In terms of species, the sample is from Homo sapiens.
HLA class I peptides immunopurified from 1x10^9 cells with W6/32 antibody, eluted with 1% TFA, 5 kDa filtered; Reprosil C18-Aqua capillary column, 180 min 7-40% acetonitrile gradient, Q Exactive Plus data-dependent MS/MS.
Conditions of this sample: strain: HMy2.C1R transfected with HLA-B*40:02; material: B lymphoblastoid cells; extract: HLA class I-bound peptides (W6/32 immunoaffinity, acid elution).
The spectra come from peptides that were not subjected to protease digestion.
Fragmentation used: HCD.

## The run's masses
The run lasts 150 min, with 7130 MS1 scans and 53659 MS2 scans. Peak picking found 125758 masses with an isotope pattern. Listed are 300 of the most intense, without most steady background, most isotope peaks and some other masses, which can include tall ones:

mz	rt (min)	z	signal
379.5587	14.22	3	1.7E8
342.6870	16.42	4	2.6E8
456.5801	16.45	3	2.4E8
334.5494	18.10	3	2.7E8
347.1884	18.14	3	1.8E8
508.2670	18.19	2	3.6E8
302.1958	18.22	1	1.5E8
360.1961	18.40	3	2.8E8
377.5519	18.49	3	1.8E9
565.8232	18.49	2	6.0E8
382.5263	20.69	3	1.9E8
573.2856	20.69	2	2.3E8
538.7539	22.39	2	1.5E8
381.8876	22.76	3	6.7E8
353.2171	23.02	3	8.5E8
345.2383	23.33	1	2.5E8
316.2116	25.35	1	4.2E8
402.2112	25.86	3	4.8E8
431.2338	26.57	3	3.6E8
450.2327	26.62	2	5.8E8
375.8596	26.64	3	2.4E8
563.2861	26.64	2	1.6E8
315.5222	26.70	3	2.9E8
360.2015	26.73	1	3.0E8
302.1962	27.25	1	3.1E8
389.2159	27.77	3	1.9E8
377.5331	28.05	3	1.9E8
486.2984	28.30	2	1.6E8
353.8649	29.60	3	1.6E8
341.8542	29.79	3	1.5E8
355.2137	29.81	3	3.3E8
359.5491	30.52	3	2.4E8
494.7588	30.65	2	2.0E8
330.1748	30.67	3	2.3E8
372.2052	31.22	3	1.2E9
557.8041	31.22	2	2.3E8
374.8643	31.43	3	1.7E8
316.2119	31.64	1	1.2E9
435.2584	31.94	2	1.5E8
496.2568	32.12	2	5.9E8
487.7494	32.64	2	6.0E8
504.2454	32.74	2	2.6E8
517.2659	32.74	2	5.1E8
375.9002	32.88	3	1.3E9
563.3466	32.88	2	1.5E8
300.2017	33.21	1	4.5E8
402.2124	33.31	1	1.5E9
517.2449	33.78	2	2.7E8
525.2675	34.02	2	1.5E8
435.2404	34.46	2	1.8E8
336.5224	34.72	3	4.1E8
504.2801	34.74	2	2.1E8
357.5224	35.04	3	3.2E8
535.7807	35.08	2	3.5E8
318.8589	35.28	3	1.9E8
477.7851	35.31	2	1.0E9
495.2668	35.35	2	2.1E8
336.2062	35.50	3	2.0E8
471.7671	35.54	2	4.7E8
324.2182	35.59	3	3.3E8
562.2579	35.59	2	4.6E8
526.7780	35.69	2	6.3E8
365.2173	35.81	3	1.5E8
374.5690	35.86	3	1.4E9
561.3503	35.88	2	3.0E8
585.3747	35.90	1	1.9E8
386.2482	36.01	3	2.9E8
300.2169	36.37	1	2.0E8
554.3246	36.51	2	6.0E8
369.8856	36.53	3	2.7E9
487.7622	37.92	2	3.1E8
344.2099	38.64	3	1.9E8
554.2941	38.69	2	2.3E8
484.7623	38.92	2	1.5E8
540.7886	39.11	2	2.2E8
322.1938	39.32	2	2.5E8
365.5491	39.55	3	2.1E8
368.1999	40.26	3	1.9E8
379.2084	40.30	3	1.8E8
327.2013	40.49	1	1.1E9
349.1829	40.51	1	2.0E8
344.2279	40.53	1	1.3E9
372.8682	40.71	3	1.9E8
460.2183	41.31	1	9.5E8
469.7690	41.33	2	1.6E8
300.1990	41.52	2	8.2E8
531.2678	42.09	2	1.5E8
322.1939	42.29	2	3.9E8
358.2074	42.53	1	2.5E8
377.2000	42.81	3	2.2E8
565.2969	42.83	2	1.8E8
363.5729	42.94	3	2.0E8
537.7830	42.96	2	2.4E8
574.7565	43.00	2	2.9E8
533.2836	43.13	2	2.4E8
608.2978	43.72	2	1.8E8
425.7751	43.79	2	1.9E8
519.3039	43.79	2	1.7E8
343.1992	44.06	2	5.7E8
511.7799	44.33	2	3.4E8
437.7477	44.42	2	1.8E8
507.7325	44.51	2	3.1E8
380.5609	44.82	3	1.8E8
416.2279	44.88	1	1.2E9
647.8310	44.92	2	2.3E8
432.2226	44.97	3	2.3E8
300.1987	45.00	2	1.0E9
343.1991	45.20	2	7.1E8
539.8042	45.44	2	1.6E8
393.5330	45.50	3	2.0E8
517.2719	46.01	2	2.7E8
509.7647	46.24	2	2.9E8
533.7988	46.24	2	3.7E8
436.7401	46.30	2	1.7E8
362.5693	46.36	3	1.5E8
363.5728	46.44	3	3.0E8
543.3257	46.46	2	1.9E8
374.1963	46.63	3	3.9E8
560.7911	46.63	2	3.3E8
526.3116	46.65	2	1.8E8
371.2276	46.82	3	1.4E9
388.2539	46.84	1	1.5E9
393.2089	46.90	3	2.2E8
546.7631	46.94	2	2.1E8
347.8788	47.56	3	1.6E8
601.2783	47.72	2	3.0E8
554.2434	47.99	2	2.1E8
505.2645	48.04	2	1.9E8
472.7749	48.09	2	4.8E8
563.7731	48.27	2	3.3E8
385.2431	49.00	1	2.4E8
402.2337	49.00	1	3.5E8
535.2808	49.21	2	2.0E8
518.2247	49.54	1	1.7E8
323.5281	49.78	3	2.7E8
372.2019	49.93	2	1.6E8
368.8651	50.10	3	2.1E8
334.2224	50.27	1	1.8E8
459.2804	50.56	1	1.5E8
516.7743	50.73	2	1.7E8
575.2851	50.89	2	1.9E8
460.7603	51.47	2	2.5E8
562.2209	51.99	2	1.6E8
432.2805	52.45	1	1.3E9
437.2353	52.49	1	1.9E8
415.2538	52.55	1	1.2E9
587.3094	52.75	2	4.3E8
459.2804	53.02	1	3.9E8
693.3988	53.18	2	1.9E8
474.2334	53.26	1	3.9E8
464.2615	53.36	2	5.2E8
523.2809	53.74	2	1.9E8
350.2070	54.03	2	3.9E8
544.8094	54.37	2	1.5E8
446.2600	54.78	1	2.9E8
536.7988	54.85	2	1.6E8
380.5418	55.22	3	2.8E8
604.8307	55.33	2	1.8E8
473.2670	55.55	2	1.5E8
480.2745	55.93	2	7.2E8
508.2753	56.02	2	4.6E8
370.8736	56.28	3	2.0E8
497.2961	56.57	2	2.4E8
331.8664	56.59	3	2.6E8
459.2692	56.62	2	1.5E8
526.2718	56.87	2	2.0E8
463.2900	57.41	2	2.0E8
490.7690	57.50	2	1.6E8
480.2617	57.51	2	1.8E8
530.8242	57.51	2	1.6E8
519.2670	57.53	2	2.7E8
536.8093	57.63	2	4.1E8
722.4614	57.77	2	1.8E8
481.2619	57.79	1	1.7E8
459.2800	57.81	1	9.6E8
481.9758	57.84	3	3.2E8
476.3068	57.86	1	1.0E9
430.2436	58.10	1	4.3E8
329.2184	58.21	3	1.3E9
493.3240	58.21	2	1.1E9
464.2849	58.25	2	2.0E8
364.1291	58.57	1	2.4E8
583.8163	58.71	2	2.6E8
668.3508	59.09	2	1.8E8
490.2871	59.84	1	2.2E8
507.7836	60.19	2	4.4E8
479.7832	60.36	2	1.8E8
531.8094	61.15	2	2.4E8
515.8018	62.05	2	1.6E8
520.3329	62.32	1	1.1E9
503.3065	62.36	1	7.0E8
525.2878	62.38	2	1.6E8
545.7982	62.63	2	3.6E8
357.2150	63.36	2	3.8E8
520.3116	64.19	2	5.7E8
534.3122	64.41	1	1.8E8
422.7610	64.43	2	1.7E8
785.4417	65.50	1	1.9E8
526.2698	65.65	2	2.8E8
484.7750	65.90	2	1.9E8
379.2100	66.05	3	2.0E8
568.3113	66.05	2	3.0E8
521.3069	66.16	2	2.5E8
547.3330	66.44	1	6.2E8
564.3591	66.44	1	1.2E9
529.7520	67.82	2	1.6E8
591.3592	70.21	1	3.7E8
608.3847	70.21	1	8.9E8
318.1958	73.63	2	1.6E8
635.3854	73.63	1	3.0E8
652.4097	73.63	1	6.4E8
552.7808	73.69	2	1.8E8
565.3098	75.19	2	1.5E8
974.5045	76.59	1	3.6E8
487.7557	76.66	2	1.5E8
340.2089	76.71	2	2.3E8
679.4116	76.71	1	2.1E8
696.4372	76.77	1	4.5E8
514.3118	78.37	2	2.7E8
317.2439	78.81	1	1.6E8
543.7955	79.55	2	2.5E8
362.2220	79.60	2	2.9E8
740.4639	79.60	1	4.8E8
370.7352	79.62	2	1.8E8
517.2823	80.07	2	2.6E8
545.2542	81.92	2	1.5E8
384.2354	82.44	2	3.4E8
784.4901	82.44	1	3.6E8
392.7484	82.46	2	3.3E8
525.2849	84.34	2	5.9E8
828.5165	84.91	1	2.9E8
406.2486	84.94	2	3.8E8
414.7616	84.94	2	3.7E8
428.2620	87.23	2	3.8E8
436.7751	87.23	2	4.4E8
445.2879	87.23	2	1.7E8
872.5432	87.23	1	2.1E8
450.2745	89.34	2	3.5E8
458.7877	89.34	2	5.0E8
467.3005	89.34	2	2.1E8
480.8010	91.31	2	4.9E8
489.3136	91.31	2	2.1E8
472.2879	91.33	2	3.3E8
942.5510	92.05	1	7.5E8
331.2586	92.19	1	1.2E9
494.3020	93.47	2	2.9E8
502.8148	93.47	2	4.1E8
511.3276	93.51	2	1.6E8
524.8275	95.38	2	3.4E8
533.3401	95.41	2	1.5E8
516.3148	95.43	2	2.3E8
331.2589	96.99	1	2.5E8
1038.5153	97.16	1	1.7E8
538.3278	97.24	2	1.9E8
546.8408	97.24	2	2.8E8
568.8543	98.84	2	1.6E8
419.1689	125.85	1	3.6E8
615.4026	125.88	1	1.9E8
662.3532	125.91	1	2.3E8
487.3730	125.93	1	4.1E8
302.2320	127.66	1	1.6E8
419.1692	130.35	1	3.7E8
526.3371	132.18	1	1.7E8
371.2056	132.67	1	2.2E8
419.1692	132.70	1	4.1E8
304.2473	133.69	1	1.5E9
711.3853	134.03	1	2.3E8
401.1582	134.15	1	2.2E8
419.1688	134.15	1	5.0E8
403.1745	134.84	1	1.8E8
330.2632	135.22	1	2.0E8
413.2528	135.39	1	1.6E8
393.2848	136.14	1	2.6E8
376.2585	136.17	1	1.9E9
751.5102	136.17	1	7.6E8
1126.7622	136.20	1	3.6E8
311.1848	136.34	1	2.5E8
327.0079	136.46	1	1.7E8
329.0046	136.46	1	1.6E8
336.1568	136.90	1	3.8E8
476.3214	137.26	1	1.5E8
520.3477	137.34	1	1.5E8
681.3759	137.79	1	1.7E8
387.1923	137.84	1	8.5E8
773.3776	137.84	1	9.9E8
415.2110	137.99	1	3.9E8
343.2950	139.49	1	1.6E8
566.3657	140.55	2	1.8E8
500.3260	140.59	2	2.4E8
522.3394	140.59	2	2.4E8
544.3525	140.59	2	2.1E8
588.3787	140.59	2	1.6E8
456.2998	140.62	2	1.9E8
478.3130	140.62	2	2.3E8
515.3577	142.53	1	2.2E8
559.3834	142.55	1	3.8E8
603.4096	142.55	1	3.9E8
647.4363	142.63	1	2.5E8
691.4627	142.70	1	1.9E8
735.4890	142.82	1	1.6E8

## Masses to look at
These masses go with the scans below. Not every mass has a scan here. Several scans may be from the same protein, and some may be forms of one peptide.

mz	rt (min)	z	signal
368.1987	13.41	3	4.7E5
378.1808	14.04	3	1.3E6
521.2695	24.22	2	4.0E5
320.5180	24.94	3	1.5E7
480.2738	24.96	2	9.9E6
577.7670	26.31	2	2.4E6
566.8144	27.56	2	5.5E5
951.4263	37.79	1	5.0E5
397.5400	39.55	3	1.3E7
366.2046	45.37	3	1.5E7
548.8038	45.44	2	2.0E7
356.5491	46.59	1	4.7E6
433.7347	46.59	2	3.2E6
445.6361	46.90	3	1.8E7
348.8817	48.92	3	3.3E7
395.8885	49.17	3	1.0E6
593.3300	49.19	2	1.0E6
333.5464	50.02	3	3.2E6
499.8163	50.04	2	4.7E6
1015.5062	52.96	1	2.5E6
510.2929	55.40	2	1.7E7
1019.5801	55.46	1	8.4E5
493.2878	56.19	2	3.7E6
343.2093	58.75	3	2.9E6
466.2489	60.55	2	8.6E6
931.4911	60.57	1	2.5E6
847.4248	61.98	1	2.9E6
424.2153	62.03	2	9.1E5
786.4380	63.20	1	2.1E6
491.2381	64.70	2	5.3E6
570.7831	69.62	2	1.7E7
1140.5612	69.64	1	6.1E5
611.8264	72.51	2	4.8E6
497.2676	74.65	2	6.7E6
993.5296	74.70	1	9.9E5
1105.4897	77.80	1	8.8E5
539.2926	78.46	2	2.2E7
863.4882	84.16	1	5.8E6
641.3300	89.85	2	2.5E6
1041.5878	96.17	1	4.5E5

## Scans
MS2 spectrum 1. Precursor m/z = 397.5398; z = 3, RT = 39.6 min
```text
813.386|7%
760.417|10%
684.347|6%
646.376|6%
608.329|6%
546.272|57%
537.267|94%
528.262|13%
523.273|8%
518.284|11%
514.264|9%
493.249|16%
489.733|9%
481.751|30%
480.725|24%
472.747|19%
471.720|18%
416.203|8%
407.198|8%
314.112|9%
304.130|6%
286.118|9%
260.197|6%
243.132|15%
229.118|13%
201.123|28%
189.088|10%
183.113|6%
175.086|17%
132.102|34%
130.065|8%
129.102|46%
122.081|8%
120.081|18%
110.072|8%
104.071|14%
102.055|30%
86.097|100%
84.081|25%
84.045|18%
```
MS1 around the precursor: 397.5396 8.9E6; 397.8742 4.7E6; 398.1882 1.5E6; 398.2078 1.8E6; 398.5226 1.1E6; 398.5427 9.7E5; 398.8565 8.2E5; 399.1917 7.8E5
Labelled peaks: -
Suggested sequence: unassigned

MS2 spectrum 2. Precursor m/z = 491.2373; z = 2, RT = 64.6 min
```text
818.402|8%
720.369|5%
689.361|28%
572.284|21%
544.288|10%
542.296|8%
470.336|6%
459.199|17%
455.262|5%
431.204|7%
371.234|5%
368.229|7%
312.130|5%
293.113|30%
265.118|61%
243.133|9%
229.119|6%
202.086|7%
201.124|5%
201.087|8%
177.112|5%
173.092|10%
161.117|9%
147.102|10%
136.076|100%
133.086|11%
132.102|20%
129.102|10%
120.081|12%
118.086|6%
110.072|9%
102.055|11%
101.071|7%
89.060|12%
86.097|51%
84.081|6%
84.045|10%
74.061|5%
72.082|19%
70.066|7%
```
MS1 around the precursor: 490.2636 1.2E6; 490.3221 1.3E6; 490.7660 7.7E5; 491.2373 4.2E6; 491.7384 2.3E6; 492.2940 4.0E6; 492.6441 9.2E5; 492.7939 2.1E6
Labelled peaks: imm V (72.082), imm E-H2O (84.045), imm L/I (86.097), imm E (102.055), imm H (110.072), y1 (118.086), imm F (120.081), imm Y (136.076), a2 (265.118), b2 (293.113), internal SSH (312.130), y3 (368.229), y4 (455.262), internal FSSH (459.199), y5 (542.296), y6 (689.361), y7 (818.402)
Suggested sequence: YEFSSHIV, 0.99
Source protein: Zinc finger protein Helios (IKZF2, Q9UKS7) (or a close relative)

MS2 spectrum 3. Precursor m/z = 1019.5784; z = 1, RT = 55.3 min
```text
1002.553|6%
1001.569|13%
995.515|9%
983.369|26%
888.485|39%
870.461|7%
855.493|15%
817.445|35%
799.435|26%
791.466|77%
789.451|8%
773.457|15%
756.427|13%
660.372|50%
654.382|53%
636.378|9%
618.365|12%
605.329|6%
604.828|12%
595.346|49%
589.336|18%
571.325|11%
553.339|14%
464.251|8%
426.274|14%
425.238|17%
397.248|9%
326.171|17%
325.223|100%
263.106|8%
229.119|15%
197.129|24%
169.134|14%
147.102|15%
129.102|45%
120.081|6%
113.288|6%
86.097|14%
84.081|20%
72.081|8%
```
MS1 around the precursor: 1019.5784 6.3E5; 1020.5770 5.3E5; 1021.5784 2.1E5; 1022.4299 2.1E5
Labelled peaks: imm V (72.081), imm K-NH3 (84.081), imm L/I (86.097), internal PV-CO (169.134), internal PV (197.129), b2 (229.119), internal PVK (325.223), b3 (326.171), a4 (397.248), b4 (425.238), internal PVKT (426.274), internal KTYA (464.251), b5 (553.339), internal PVKTY (589.336), y5 (595.346), b6-H2O (636.378), b6 (654.382), internal PVKTYA (660.372), y7-H2O (773.457), a7 (789.451), y7 (791.466), b7-H2O (799.435), b7 (817.445), b8 (888.485), precursor-H2O (1001.569), precursor-NH3 (1002.553)
Suggested sequence: VEPVKTYAL, 0.99
Source protein: N-acetylgalactosamine kinase (GALK2, Q01415)

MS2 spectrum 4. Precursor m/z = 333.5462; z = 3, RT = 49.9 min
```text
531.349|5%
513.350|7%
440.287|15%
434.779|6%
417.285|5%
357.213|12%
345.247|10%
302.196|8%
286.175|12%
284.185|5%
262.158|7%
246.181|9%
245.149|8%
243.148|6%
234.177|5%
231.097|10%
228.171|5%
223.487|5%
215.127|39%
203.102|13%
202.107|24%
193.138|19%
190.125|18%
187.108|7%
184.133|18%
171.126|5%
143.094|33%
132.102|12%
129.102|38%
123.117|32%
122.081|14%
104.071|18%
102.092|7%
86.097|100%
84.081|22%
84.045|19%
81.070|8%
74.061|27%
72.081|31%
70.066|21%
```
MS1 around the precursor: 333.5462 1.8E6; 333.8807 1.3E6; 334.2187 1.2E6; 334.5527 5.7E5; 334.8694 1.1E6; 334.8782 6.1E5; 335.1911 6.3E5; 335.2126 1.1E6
Labelled peaks: imm P (70.066), a1 (74.061), imm E-H2O (84.045), imm K-NH3 (84.081), imm L/I (86.097), y1 (132.102), a2 (203.102), b2 (231.097), y3 (286.175), y8-H2O²⁺ (440.287)
Suggested sequence: TEIKKIPGI, 0.90
Source protein: GMP synthase [glutamine-hydrolyzing] (GMPS, P49915)

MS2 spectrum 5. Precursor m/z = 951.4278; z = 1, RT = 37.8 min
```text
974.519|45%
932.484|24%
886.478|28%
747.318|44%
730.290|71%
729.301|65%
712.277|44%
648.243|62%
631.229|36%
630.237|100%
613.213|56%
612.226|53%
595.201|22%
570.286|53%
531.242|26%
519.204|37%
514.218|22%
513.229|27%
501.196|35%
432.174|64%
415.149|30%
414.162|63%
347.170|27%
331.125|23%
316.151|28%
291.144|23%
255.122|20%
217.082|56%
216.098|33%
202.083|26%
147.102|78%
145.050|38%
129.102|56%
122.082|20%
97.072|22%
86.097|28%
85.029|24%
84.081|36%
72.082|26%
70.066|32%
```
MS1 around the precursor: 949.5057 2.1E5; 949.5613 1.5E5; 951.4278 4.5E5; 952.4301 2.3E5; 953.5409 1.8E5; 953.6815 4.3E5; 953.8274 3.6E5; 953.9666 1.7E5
Labelled peaks: imm V (72.082), internal NS (202.083), internal TN (216.098), b2 (217.082), internal SEV (316.151), internal NSE (331.125), b4-H2O (414.162), b4-NH3 (415.149), b4 (432.174), b5-H2O (501.196), b5 (519.204), b6-H2O (630.237), b6-NH3 (631.229), b6 (648.243), b7-H2O (729.301), b7-NH3 (730.290), b7 (747.318)
Suggested sequence: SETNSEVSV, 0.95
Source protein: WD repeat and coiled-coil-containing protein (WDCP, Q9H6R7)

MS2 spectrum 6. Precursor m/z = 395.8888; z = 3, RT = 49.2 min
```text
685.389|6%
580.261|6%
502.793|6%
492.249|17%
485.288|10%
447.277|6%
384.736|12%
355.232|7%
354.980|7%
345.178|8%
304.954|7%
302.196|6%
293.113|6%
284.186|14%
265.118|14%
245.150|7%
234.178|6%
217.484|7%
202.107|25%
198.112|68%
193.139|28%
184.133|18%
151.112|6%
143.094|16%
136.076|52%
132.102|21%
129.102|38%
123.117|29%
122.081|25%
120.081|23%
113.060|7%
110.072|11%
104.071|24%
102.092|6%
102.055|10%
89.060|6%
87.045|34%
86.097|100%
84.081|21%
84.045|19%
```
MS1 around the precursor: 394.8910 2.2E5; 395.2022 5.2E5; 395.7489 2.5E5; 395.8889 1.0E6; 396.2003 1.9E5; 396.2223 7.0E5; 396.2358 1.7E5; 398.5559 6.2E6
Labelled peaks: imm E-H2O (84.045), imm K-NH3 (84.081), imm L/I (86.097), imm E (102.055), y1 (132.102), imm Y (136.076), a2 (265.118), b2 (293.113), y7²⁺ (447.277), y8-H2O²⁺ (502.793)
Suggested sequence: YEYLKTQKL, 0.90
Source protein: Rab proteins geranylgeranyltransferase component A 1 (CHM, P24386)

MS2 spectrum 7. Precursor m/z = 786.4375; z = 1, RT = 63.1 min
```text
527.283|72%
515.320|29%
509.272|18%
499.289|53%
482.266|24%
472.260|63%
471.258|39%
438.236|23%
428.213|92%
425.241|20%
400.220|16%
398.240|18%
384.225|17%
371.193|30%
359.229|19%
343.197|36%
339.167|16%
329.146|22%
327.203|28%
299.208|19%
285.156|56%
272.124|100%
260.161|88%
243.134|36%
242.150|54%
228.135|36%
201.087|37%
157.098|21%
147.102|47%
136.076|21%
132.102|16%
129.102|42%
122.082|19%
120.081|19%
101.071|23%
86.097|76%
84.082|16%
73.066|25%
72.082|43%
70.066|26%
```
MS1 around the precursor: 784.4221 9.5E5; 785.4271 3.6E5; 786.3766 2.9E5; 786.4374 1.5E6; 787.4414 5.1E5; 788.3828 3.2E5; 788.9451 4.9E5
Labelled peaks: imm V (72.082), imm L/I (86.097), imm Q (101.071), internal VG-CO (129.102), y1 (132.102), internal VG (157.098), b2 (201.087), internal VQ (228.135), y2-H2O (242.150), y2 (260.161), b3 (272.124), internal GVQ (285.156), internal AVGV (327.203), a4 (343.197), y3 (359.229), b4 (371.193), internal VGVQ (384.225), y4-H2O (398.240), a5 (400.220), b5 (428.213), a6 (499.289), b6-H2O (509.272), y5 (515.320), b6 (527.283)
Suggested sequence: AEAVGVQL, 0.99
Source protein: Rho GTPase-activating protein 30 (ARHGAP30, Q7Z6I6)

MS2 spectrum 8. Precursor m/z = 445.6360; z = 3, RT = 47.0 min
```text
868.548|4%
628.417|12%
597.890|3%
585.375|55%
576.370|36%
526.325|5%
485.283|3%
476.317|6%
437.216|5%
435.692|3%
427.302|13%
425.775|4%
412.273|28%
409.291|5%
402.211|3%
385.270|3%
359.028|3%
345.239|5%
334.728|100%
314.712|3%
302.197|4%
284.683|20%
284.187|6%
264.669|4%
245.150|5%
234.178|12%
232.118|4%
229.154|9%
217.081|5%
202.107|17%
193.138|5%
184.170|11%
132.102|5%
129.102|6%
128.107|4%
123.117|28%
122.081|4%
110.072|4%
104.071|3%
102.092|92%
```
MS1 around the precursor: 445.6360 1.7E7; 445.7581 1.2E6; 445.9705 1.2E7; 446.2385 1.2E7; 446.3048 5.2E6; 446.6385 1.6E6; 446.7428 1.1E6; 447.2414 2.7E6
Labelled peaks: -
Suggested sequence: no confident match

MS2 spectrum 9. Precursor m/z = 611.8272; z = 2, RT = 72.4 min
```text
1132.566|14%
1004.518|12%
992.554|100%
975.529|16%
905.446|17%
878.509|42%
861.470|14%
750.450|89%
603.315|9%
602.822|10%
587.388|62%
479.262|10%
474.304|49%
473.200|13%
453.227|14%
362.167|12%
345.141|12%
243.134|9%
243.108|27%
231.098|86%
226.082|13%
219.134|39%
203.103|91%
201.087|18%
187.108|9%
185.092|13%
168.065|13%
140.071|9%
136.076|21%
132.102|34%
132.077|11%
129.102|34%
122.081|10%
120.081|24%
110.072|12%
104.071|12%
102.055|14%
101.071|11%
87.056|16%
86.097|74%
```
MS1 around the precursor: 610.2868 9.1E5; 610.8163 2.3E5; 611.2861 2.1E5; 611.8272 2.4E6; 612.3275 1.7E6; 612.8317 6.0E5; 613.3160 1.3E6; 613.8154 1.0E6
Labelled peaks: imm L/I (86.097), imm N (87.056), imm Q (101.071), imm E (102.055), y1 (132.102), imm Y (136.076), internal VS (187.108), a2 (203.103), y2 (219.134), b2 (231.098), internal NQ (243.108), b3 (345.141), b7²⁺ (453.227), b4 (473.200), y4 (474.304), y5 (587.388), precursor-H2O²⁺ (602.822), precursor-NH3²⁺ (603.315), y6 (750.450), y7 (878.509), b7 (905.446), y8-NH3 (975.529), y8 (992.554), b8 (1004.518)
Suggested sequence: TENQYLRVSL, 0.99
Source protein: Cell cycle progression protein 1 (CCPG1, Q9ULG6)

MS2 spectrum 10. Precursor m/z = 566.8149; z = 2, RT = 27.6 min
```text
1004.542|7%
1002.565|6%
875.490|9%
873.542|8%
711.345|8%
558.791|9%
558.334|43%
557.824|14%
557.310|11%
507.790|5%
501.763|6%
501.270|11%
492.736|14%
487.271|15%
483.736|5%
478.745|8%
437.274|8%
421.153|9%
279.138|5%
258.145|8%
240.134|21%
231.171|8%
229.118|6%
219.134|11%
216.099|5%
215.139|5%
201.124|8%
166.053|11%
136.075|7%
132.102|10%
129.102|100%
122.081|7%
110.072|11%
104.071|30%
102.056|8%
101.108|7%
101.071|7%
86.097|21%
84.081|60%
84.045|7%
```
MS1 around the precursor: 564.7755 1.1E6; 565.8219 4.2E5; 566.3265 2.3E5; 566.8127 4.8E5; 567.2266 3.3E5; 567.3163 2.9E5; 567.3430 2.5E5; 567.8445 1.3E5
Labelled peaks: imm E-H2O (84.045), imm K-NH3 (84.081), imm L/I (86.097), imm Q (101.071), a1 (101.108), imm E (102.056), y1 (132.102), y2 (231.171), b2-H2O (240.134), b2 (258.145), b9²⁺ (501.270), y8 (875.490), y9 (1004.542)
Suggested sequence: KEVDSKSQVI, 0.90
Source protein: Phosphofurin acidic cluster sorting protein 1 (PACS1, Q6VY07)

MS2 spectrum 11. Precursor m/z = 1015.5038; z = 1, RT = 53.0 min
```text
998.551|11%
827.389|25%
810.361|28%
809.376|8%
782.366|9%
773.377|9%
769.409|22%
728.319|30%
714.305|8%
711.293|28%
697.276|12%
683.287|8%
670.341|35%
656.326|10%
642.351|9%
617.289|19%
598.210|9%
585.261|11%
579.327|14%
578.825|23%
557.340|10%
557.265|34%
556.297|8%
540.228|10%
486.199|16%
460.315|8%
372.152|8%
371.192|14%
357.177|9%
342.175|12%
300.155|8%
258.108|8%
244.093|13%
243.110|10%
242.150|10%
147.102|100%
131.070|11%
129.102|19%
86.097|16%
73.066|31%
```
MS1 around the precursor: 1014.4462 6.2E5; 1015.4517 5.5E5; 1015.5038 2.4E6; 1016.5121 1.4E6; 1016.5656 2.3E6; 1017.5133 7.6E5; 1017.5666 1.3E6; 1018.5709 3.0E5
Labelled peaks: imm L/I (86.097), internal GGQ (243.110), internal EGG (244.093), internal GGQV (342.175), b3 (357.177), internal EGGQ (372.152), b7-NH3 (711.293), b7 (728.319), y8 (773.377), b8-H2O (809.376), b8-NH3 (810.361), b8 (827.389)
Suggested sequence: IENEGGQVGL, 0.90
Source protein: Adhesion G protein-coupled receptor E5 (ADGRE5, P48960)

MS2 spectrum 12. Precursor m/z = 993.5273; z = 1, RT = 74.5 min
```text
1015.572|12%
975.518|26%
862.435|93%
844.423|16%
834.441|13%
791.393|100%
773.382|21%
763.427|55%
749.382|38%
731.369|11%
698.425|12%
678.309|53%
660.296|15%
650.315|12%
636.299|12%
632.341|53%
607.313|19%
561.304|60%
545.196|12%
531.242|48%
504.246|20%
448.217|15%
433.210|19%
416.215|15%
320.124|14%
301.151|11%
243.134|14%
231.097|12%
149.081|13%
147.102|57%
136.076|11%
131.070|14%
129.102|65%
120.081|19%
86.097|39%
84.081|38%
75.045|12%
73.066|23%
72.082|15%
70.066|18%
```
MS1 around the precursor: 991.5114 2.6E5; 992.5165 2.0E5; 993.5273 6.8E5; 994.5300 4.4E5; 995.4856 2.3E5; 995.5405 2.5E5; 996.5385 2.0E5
Labelled peaks: imm K-NH3 (84.081), imm L/I (86.097), imm F (120.081), b2 (231.097), internal KGD (301.151), internal GDF (320.124), b4 (416.215), internal GDFL (433.210), internal KGDF (448.217), b5 (531.242), a6 (650.315), b6-H2O (660.296), b6 (678.309), y7 (763.427), b7-H2O (773.382), b7 (791.393), a8 (834.441), b8-H2O (844.423), b8 (862.435), precursor-H2O (975.518)
Suggested sequence: TEKGDFLAL, 0.99
Source protein: Hexokinase-2 (HK2, P52789)

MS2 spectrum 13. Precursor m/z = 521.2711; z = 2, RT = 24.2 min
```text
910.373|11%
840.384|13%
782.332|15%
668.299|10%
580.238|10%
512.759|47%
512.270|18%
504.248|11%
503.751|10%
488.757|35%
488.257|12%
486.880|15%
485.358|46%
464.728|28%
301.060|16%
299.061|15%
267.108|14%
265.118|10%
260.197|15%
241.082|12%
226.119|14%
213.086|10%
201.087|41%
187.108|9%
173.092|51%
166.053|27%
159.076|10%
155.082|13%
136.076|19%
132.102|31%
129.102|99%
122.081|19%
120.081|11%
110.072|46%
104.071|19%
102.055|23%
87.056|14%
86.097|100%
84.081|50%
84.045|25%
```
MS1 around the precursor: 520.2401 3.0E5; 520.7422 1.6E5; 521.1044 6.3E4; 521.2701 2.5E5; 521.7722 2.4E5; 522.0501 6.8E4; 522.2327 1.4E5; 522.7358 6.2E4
Labelled peaks: a1 (84.045), imm K-NH3 (84.081), imm L/I (86.097), imm N (87.056), imm E (102.055), y1 (132.102), a2 (213.086), b2 (241.082), y2 (260.197), precursor-NH3²⁺ (512.759), b5-NH3 (580.238), b6 (668.299)
Suggested sequence: (-17.03)-QENNKANKL, 0.99
Source protein: Transcription factor TFIIIB component B'' homolog (BDP1, A6H8Y1)

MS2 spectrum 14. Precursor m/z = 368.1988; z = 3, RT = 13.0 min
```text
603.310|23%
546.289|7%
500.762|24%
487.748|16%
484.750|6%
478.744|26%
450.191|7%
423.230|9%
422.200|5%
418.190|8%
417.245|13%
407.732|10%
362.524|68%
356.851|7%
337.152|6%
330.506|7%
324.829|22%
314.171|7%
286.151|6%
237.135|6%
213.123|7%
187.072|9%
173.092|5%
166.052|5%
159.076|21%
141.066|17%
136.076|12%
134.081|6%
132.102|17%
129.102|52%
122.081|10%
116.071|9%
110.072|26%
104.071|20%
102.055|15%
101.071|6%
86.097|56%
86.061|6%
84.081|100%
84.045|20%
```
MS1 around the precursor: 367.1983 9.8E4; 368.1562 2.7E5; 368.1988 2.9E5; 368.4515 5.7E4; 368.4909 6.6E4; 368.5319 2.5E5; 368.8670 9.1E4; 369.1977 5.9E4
Labelled peaks: imm E-H2O (84.045), imm K-NH3 (84.081), imm L/I (86.097), imm E (102.055), y1 (132.102), precursor-NH3³⁺ (362.524), y3 (417.245), y7²⁺ (423.230), y8-H2O²⁺ (478.744), y8²⁺ (487.748), y4 (546.289), y5 (603.310)
Suggested sequence: KENKGEERL, 0.98
Source protein: Hexokinase-2 (HK2, P52789)

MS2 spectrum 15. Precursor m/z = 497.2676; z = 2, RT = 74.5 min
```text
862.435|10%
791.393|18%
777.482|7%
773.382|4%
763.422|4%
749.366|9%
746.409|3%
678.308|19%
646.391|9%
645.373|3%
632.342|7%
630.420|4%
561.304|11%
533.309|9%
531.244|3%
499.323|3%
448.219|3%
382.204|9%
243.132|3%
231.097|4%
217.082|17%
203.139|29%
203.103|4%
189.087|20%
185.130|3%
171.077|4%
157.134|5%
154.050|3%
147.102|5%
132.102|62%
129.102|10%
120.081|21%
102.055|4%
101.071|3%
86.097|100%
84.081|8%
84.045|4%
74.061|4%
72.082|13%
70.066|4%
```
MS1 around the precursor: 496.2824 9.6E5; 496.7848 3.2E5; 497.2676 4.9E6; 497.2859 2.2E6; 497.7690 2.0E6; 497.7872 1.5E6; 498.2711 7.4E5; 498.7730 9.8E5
Same neutral mass as scan 12, at another charge and at about the same time. The peaks in common include scan 12's b2, b5, b6, b7 and b8.
Labelled peaks: a1 (74.061), imm E-H2O (84.045), imm K-NH3 (84.081), imm L/I (86.097), imm E (102.055), imm F (120.081), y1 (132.102), y2-H2O (185.130), a2 (203.103), y2 (203.139), b2 (231.097), internal KGDF (448.219), b5 (531.244), b6 (678.308), y7-NH3 (746.409), b7-H2O (773.382), b7 (791.393), b8 (862.435)
Suggested sequence: TEKGDFLAL, 0.99
Source protein: Hexokinase-2 (HK2, P52789)

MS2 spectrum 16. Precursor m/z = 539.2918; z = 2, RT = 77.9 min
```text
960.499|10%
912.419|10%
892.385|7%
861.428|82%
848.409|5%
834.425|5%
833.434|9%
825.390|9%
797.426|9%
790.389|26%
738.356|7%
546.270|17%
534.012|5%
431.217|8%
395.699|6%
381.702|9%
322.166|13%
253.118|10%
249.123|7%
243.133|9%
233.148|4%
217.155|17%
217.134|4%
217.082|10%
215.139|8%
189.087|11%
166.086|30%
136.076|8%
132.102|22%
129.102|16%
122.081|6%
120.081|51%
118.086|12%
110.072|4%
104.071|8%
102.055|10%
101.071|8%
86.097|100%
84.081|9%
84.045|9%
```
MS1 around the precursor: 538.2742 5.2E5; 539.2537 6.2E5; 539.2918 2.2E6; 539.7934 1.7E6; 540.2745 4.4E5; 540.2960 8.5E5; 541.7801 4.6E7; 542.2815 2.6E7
Labelled peaks: -
Suggested sequence: no confident match

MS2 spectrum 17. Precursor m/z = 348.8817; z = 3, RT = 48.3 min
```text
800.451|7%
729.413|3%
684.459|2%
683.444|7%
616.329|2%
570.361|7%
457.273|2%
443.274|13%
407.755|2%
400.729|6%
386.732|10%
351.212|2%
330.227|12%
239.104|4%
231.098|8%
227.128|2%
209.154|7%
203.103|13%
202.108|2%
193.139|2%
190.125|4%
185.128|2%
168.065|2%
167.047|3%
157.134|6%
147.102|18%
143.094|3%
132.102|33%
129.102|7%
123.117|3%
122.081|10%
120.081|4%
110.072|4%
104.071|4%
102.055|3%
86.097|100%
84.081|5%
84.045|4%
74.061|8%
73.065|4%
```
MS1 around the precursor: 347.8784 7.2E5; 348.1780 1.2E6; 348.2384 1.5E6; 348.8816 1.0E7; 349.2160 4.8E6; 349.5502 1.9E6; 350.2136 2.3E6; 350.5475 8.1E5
Labelled peaks: a1 (74.061), imm E-H2O (84.045), imm K-NH3 (84.081), imm L/I (86.097), imm E (102.055), y1 (132.102), internal IA-CO (157.134), internal IA (185.128), a2 (203.103), b2 (231.098), b7²⁺ (400.729), b8²⁺ (457.273), b5 (616.329), b6 (729.413), b7 (800.451)
Suggested sequence: TEKKEIAIL, 0.99
Source protein: Cell cycle progression protein 1 (CCPG1, Q9ULG6)

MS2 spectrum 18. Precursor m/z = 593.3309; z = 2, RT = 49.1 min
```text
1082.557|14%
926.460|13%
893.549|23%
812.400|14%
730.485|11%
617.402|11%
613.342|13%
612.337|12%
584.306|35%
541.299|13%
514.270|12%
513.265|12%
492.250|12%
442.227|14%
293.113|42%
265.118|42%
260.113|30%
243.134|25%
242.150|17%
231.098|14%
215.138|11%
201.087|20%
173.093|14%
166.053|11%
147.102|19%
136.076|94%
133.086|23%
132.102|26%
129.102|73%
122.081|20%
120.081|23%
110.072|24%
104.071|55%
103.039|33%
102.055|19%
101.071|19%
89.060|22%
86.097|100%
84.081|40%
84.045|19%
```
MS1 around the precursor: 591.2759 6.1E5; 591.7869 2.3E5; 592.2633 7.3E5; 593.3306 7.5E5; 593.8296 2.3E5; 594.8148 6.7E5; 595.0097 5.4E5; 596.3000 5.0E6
Labelled peaks: imm E-H2O (84.045), imm K-NH3 (84.081), imm L/I (86.097), imm Q (101.071), imm E (102.055), y1 (132.102), imm Y (136.076), a2 (265.118), b2 (293.113), y5 (617.402), y6 (730.485), y7 (893.549), b7 (926.460)
Suggested sequence: YEYLKTQKL, 0.95
Source protein: Rab proteins geranylgeranyltransferase component A 1 (CHM, P24386)

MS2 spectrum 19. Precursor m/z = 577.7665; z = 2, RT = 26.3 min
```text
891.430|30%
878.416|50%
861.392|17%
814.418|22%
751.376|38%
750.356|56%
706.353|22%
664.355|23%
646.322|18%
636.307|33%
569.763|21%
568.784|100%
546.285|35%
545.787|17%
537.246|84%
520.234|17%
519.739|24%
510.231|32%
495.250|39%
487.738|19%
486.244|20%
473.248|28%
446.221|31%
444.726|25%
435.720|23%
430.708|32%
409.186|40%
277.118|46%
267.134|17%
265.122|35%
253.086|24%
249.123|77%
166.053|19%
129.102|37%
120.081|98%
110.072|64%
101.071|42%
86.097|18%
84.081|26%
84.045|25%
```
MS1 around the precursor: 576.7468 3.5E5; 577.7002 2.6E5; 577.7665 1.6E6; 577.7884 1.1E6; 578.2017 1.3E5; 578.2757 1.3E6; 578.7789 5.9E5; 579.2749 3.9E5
Labelled peaks: imm E-H2O (84.045), imm Q (101.071), imm F (120.081), y1 (166.053), a2 (249.123), y2 (253.086), b2 (277.118), y3 (409.186), y7-H2O²⁺ (430.708), y4-CH4SO (473.248), b8-H2O²⁺ (486.244), y4 (537.246), y5 (636.307), y6 (750.356), y7-CH4SO (814.418), y7-NH3 (861.392), y7 (878.416)
Suggested sequence: FEQNVQRSM(+15.99), 0.99
Source protein: NEDD8-conjugating enzyme Ubc12 (UBE2M, P61081)
Probably co-isolated: KEHDPVGQM(+15.99)V (2+), giving y2 (265.122), b4 (510.231), y6 (646.322), b6 (706.353), b8 (891.430)

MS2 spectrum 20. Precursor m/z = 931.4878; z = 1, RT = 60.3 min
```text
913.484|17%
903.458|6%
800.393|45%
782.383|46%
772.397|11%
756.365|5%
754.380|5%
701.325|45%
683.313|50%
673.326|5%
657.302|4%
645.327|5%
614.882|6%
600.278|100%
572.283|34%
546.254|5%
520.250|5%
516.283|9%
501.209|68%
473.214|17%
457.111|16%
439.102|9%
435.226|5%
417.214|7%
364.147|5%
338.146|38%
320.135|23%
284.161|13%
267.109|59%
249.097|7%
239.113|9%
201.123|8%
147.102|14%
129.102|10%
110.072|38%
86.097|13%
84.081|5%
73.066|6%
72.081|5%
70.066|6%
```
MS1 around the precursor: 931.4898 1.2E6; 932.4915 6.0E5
Labelled peaks: imm V (72.081), imm L/I (86.097), imm H (110.072), internal VT (201.123), a2 (239.113), b2 (267.109), b3 (338.146), internal EAY (364.147), internal AYVT (435.226), a4 (473.214), b4 (501.209), a5 (572.283), b5 (600.278), a6 (673.326), b6-H2O (683.313), b6 (701.325), a7 (772.397), b7-H2O (782.383), b7 (800.393), precursor-H2O (913.484)
Suggested sequence: HEAYVTVL, 0.99
Source protein: Interferon alpha/beta receptor 2 (IFNAR2, P48551)

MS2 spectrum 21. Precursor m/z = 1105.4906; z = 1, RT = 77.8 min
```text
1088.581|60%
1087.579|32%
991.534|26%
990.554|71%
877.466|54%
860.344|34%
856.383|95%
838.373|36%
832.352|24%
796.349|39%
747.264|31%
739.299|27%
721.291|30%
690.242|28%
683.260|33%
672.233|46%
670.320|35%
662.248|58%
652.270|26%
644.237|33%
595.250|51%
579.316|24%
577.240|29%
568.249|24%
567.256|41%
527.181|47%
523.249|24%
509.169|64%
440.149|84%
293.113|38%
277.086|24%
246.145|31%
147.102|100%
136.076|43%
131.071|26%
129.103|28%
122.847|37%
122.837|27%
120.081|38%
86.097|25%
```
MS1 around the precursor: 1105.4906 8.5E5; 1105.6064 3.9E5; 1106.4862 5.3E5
Labelled peaks: imm L/I (86.097), imm Y (136.076), y2 (246.145), b2 (293.113), b3 (440.149), b4-H2O (509.169), b4 (527.181), y5 (579.316), a5 (662.248), b5-H2O (672.233), b5 (690.242), b6 (747.264), y7-NH3 (796.349), a7 (832.352), b7 (860.344)
Suggested sequence: YEM(+15.99)SYGLNI, 0.99
Source protein: Transducin-like enhancer protein 1 (TLE1, Q04724) (or a close relative)

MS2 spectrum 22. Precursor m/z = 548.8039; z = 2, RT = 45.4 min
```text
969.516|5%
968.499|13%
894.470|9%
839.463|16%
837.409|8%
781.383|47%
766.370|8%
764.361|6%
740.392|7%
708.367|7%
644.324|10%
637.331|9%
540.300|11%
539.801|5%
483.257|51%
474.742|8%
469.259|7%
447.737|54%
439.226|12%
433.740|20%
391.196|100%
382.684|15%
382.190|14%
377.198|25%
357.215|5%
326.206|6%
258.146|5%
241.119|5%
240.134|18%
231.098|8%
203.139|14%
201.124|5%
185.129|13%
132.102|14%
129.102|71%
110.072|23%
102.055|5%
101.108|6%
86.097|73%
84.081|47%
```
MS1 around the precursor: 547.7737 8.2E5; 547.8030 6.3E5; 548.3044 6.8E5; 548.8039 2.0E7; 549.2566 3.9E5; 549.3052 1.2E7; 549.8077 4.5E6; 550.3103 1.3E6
Labelled peaks: imm K-NH3 (84.081), imm L/I (86.097), a1 (101.108), imm E (102.055), imm H (110.072), y1 (132.102), y2-H2O (185.129), y2 (203.139), b2-H2O (240.134), b2-NH3 (241.119), b2 (258.146), b3 (357.215), b7-H2O²⁺ (382.190), b7-NH3²⁺ (382.684), b7²⁺ (391.196), b8-NH3²⁺ (439.226), b8²⁺ (447.737), b9-NH3²⁺ (474.742), b9²⁺ (483.257), precursor-H2O²⁺ (539.801), b6 (644.324), y7 (740.392), b7-NH3 (764.361), b7 (781.383), y8 (839.463), b8 (894.470), y9 (968.499)
Suggested sequence: KEVEASHLAL, 0.99
Source protein: TNF receptor-associated factor 1 (TRAF1, Q13077)

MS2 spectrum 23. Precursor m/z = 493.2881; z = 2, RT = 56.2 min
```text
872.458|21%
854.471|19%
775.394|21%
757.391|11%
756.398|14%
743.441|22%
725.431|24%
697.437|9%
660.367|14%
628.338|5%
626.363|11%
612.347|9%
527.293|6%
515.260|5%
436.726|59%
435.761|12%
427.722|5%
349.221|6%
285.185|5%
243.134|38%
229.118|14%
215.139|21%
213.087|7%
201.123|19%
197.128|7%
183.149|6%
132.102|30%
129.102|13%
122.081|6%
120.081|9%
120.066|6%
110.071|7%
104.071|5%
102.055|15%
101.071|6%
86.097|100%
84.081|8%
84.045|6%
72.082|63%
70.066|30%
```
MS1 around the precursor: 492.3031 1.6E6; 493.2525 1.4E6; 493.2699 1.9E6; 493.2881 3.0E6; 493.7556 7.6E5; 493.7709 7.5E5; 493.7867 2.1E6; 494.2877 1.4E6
Labelled peaks: imm V (72.082), imm E-H2O (84.045), imm L/I (86.097), imm Q (101.071), imm E (102.055), y1 (132.102), internal VE-CO (201.123), a2 (215.139), internal VE (229.118), b2 (243.134), b4 (527.293), b5 (626.363), a6 (697.437), b6 (725.431), y6 (743.441), b7 (854.471)
Suggested sequence: LEQRVVEL, 0.98
Source protein: TNF receptor-associated factor 1 (TRAF1, Q13077)

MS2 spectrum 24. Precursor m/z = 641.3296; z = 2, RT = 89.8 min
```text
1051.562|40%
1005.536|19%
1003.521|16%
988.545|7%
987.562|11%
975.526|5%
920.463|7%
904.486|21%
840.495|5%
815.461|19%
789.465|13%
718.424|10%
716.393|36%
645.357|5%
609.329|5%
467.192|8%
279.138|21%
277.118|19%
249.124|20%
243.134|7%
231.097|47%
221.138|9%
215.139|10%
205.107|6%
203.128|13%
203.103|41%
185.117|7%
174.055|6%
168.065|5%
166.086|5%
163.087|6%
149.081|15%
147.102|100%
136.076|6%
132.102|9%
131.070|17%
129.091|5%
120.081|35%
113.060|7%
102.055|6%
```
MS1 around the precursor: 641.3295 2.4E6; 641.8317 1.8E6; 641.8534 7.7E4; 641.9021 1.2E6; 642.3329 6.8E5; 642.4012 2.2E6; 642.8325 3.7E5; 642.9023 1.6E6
Labelled peaks: imm E (102.055), imm F (120.081), y1 (132.102), a2 (203.103), y2-CH4SO (215.139), b2 (231.097), y2 (279.138), precursor-CH4SO²⁺ (609.329), y6 (718.424), y7 (789.465), y8-CH4SO (840.495), y8 (904.486), a9 (975.526), y9-CH4SO (987.562), b9 (1003.521), y9 (1051.562)
Suggested sequence: TEFDAARLVM(+15.99)L, 0.99
Source protein: Vacuolar protein sorting-associated protein 45 (VPS45, Q9NRW7)

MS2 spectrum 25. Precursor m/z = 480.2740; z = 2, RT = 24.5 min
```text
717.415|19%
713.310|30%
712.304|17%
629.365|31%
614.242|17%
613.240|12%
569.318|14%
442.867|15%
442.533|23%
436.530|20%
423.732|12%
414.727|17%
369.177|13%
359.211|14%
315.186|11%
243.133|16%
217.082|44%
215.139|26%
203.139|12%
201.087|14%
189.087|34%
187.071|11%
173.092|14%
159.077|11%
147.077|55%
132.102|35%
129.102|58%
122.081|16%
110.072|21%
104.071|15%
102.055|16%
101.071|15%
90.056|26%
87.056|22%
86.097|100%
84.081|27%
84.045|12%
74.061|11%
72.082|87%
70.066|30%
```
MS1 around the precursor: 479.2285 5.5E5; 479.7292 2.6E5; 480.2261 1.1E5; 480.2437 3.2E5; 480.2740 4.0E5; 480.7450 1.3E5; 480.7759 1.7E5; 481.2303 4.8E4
Labelled peaks: imm E-H2O (84.045), imm K-NH3 (84.081), imm L/I (86.097), imm E (102.055), y1 (132.102), y2 (203.139), a2 (215.139), b2 (243.133), y6²⁺ (359.211), b7²⁺ (414.727), y7²⁺ (423.732), y6 (717.415)
Suggested sequence: LEKEEKAL, 0.95
Source protein: Cell cycle progression protein 1 (CCPG1, Q9ULG6)

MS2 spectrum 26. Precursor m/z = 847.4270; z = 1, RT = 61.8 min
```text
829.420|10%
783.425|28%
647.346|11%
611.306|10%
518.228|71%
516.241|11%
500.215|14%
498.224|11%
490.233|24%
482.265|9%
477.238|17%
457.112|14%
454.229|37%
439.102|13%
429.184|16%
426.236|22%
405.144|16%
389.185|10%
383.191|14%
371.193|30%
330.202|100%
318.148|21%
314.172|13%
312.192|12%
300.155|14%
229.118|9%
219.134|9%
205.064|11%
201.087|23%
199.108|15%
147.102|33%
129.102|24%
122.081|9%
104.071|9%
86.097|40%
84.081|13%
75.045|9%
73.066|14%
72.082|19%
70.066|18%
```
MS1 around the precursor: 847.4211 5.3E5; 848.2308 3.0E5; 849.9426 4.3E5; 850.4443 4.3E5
Labelled peaks: imm P (70.066), imm L/I (86.097), internal PT (199.108), b2 (201.087), internal GM(+15.99) (205.064), internal ELG (300.155), y3-H2O (312.192), b3 (314.172), internal LGM(+15.99) (318.148), y3 (330.202), b4 (371.193), b5-CH4SO (454.229), y4 (477.238), a5 (490.233), b5-H2O (500.215), b5 (518.228), y6 (647.346), precursor-CH4SO (783.425), precursor-H2O (829.420)
Suggested sequence: AELGM(+15.99)PTL, 0.99
Source protein: Protein Jade-3 (JADE3, Q92613)

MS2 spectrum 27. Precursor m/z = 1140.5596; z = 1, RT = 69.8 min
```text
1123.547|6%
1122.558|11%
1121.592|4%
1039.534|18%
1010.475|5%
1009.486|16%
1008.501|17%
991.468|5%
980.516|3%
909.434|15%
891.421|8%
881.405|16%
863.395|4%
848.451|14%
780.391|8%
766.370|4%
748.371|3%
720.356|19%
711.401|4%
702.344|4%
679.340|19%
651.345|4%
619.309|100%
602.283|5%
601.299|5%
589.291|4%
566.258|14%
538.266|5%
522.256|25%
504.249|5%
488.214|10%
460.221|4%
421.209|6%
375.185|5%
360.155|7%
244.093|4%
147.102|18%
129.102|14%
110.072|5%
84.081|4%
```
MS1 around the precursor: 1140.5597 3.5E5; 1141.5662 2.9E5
Labelled peaks: imm K-NH3 (84.081), internal DQ (244.093), internal PFD (360.155), y3 (375.185), b3 (421.209), internal PFDQ (488.214), b4-H2O (504.249), b4 (522.256), b5-H2O (601.299), b5-NH3 (602.283), b5 (619.309), y6-H2O (702.344), y6 (720.356), b6-H2O (748.371), b6 (766.370), y7 (848.451), b7-H2O (863.395), b7 (881.405)
Suggested sequence: YEKTPFDQL, 0.99
Source protein: EP300-interacting inhibitor of differentiation 1 (EID1, Q9Y6B2)

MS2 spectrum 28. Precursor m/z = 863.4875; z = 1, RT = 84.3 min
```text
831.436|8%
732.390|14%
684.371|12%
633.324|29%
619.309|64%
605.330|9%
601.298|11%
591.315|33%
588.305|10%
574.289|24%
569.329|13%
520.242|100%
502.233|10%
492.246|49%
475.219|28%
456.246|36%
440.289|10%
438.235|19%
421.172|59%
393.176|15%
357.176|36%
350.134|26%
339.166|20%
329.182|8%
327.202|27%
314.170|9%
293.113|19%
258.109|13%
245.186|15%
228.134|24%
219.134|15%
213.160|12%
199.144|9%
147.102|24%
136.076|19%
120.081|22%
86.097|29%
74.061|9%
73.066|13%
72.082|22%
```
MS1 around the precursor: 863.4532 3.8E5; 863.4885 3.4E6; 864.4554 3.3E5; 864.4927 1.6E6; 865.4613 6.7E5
Labelled peaks: imm V (72.082), imm L/I (86.097), imm Y (136.076), internal VV (199.144), internal VI (213.160), internal GAV (228.134), y2 (245.186), internal EGA (258.109), b2 (293.113), internal GAVV (327.202), b3 (350.134), internal EGAV (357.176), a4 (393.176), b4 (421.172), a5 (492.246), b5-H2O (502.233), b5 (520.242), a6 (591.315), b6-H2O (601.298), b6 (619.309), b7 (732.390)
Suggested sequence: YEGAVVIL, 0.99
Source protein: GMP synthase [glutamine-hydrolyzing] (GMPS, P49915)

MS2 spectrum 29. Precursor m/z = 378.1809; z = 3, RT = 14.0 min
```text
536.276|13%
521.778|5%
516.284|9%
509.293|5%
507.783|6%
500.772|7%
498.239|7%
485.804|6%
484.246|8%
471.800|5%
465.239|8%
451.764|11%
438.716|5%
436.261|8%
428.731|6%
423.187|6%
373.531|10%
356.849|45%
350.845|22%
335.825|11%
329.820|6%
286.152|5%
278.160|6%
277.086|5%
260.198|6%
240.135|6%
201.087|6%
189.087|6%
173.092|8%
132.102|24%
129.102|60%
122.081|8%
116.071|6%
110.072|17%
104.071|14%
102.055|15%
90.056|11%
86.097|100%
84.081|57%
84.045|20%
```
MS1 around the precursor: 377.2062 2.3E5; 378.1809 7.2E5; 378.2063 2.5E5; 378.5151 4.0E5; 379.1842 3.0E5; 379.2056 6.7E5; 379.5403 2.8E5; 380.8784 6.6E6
Labelled peaks: imm E-H2O (84.045), imm K-NH3 (84.081), imm L/I (86.097), imm E (102.055), imm H (110.072), y1 (132.102), y2 (260.198), b2 (277.086), precursor-CH4SO³⁺ (356.849), y7²⁺ (428.731), y8-H2O²⁺ (484.246)
Suggested sequence: M(+15.99)ESEKDHKL, 0.85
Source protein: Probable ATP-dependent RNA helicase DDX17 (DDX17, Q92841)

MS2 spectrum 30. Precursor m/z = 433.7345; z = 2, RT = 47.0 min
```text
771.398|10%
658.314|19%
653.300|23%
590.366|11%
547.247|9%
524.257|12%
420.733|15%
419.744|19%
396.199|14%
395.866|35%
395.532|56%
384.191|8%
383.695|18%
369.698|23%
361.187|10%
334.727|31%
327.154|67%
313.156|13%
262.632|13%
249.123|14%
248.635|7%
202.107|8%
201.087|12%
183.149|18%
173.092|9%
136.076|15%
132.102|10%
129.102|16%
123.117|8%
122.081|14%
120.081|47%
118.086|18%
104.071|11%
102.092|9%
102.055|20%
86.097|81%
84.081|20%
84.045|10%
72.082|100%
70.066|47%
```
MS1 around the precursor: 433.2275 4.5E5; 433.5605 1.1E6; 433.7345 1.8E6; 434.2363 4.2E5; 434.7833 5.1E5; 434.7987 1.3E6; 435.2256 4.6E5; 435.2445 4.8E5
Labelled peaks: imm P (70.066), imm V (72.082), imm E-H2O (84.045), imm E (102.055), y1 (118.086), a2 (173.092), b2 (201.087)
Suggested sequence: AEAPPPSVV, 0.90
Source protein: Probable ATP-dependent RNA helicase DDX17 (DDX17, Q92841)

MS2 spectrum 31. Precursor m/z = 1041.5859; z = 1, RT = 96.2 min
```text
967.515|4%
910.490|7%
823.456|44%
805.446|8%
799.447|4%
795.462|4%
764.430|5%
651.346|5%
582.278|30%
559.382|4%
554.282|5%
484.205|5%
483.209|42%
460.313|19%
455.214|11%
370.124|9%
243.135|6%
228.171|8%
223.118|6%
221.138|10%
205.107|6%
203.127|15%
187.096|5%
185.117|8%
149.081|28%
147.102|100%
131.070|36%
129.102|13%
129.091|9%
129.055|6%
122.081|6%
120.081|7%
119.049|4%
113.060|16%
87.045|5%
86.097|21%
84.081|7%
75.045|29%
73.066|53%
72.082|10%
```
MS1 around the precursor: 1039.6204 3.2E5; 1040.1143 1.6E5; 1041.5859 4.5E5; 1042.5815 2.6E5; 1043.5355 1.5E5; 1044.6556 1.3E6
Labelled peaks: imm V (72.082), imm K-NH3 (84.081), imm L/I (86.097), b3 (370.124), a4 (455.214), y4 (460.313), b4 (483.209), a5 (554.282), y5 (559.382), b5 (582.278), a7 (795.462), b7-H2O (805.446), b7 (823.456), b8 (910.490)
Suggested sequence: (-17.03)-QEELVKISL, 0.99
Source protein: Collagen alpha-3(VI) chain (COL6A3, P12111)

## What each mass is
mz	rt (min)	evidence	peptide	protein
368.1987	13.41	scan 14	KENKGEERL	HK2
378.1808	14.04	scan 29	M(+15.99)ESEKDHKL	DDX17
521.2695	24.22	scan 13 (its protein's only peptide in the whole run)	(-17.03)-QENNKANKL	BDP1 (rests on one peptide)
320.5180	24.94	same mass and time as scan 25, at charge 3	LEKEEKAL	CCPG1
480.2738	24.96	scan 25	LEKEEKAL	CCPG1
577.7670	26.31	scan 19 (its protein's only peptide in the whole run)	FEQNVQRSM(+15.99)	UBE2M (rests on one peptide)
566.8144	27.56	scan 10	KEVDSKSQVI	PACS1
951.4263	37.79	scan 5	SETNSEVSV	WDCP
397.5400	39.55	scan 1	unlabelled	-
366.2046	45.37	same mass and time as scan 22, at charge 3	KEVEASHLAL	TRAF1
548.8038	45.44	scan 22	KEVEASHLAL	TRAF1
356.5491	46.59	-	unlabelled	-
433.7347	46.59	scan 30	AEAPPPSVV	DDX17
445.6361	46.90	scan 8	unlabelled	-
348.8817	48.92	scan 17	TEKKEIAIL	CCPG1
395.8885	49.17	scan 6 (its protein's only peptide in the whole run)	YEYLKTQKL	CHM (rests on one peptide)
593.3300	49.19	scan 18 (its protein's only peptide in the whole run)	YEYLKTQKL	CHM (rests on one peptide)
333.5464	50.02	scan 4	TEIKKIPGI	GMPS
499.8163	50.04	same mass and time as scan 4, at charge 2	TEIKKIPGI	GMPS
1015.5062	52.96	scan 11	IENEGGQVGL	ADGRE5
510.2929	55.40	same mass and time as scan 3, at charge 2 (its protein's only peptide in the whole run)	VEPVKTYAL	GALK2 (rests on one peptide)
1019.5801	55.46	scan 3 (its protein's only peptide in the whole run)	VEPVKTYAL	GALK2 (rests on one peptide)
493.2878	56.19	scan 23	LEQRVVEL	TRAF1
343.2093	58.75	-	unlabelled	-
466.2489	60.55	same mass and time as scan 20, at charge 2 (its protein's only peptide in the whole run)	HEAYVTVL	IFNAR2 (rests on one peptide)
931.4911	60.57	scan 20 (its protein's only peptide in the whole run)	HEAYVTVL	IFNAR2 (rests on one peptide)
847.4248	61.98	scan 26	AELGM(+15.99)PTL	JADE3
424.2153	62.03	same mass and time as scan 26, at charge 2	AELGM(+15.99)PTL	JADE3
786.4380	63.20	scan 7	AEAVGVQL	ARHGAP30
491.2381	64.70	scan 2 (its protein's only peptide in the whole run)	YEFSSHIV	IKZF2 (or a close relative) (rests on one peptide)
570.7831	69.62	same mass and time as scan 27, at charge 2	YEKTPFDQL	EID1
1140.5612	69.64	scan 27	YEKTPFDQL	EID1
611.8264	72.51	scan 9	TENQYLRVSL	CCPG1
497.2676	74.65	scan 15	TEKGDFLAL	HK2
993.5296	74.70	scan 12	TEKGDFLAL	HK2
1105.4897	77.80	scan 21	YEM(+15.99)SYGLNI	TLE1 (or a close relative)
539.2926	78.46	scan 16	unlabelled	-
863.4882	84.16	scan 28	YEGAVVIL	GMPS
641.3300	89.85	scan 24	TEFDAARLVM(+15.99)L	VPS45
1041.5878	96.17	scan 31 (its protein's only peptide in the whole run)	(-17.03)-QEELVKISL	COL6A3 (rests on one peptide)

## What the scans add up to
- Scans 4 and 28: 2 peptides of GMP synthase [glutamine-hydrolyzing] (GMPS, P49915). These scans cover residues 24-31 and 667-675 of its 693 residues.
- Scans 9, 17 and 25: 3 peptides of Cell cycle progression protein 1 (CCPG1, Q9ULG6). These scans cover residues 305-321 and 419-427 of its 757 residues.
- Scans 12, 14 and 15: 2 peptides of Hexokinase-2 (HK2, P52789). These scans cover residues 398-406 and 523-531 of its 917 residues.
- Scans 22 and 23: 2 peptides of TNF receptor-associated factor 1 (TRAF1, Q13077). These scans cover residues 206-215 and 232-239 of its 416 residues.
- Scans 29 and 30: 2 peptides of Probable ATP-dependent RNA helicase DDX17 (DDX17, Q92841). These scans cover residues 46-54 and 398-406 of its 729 residues.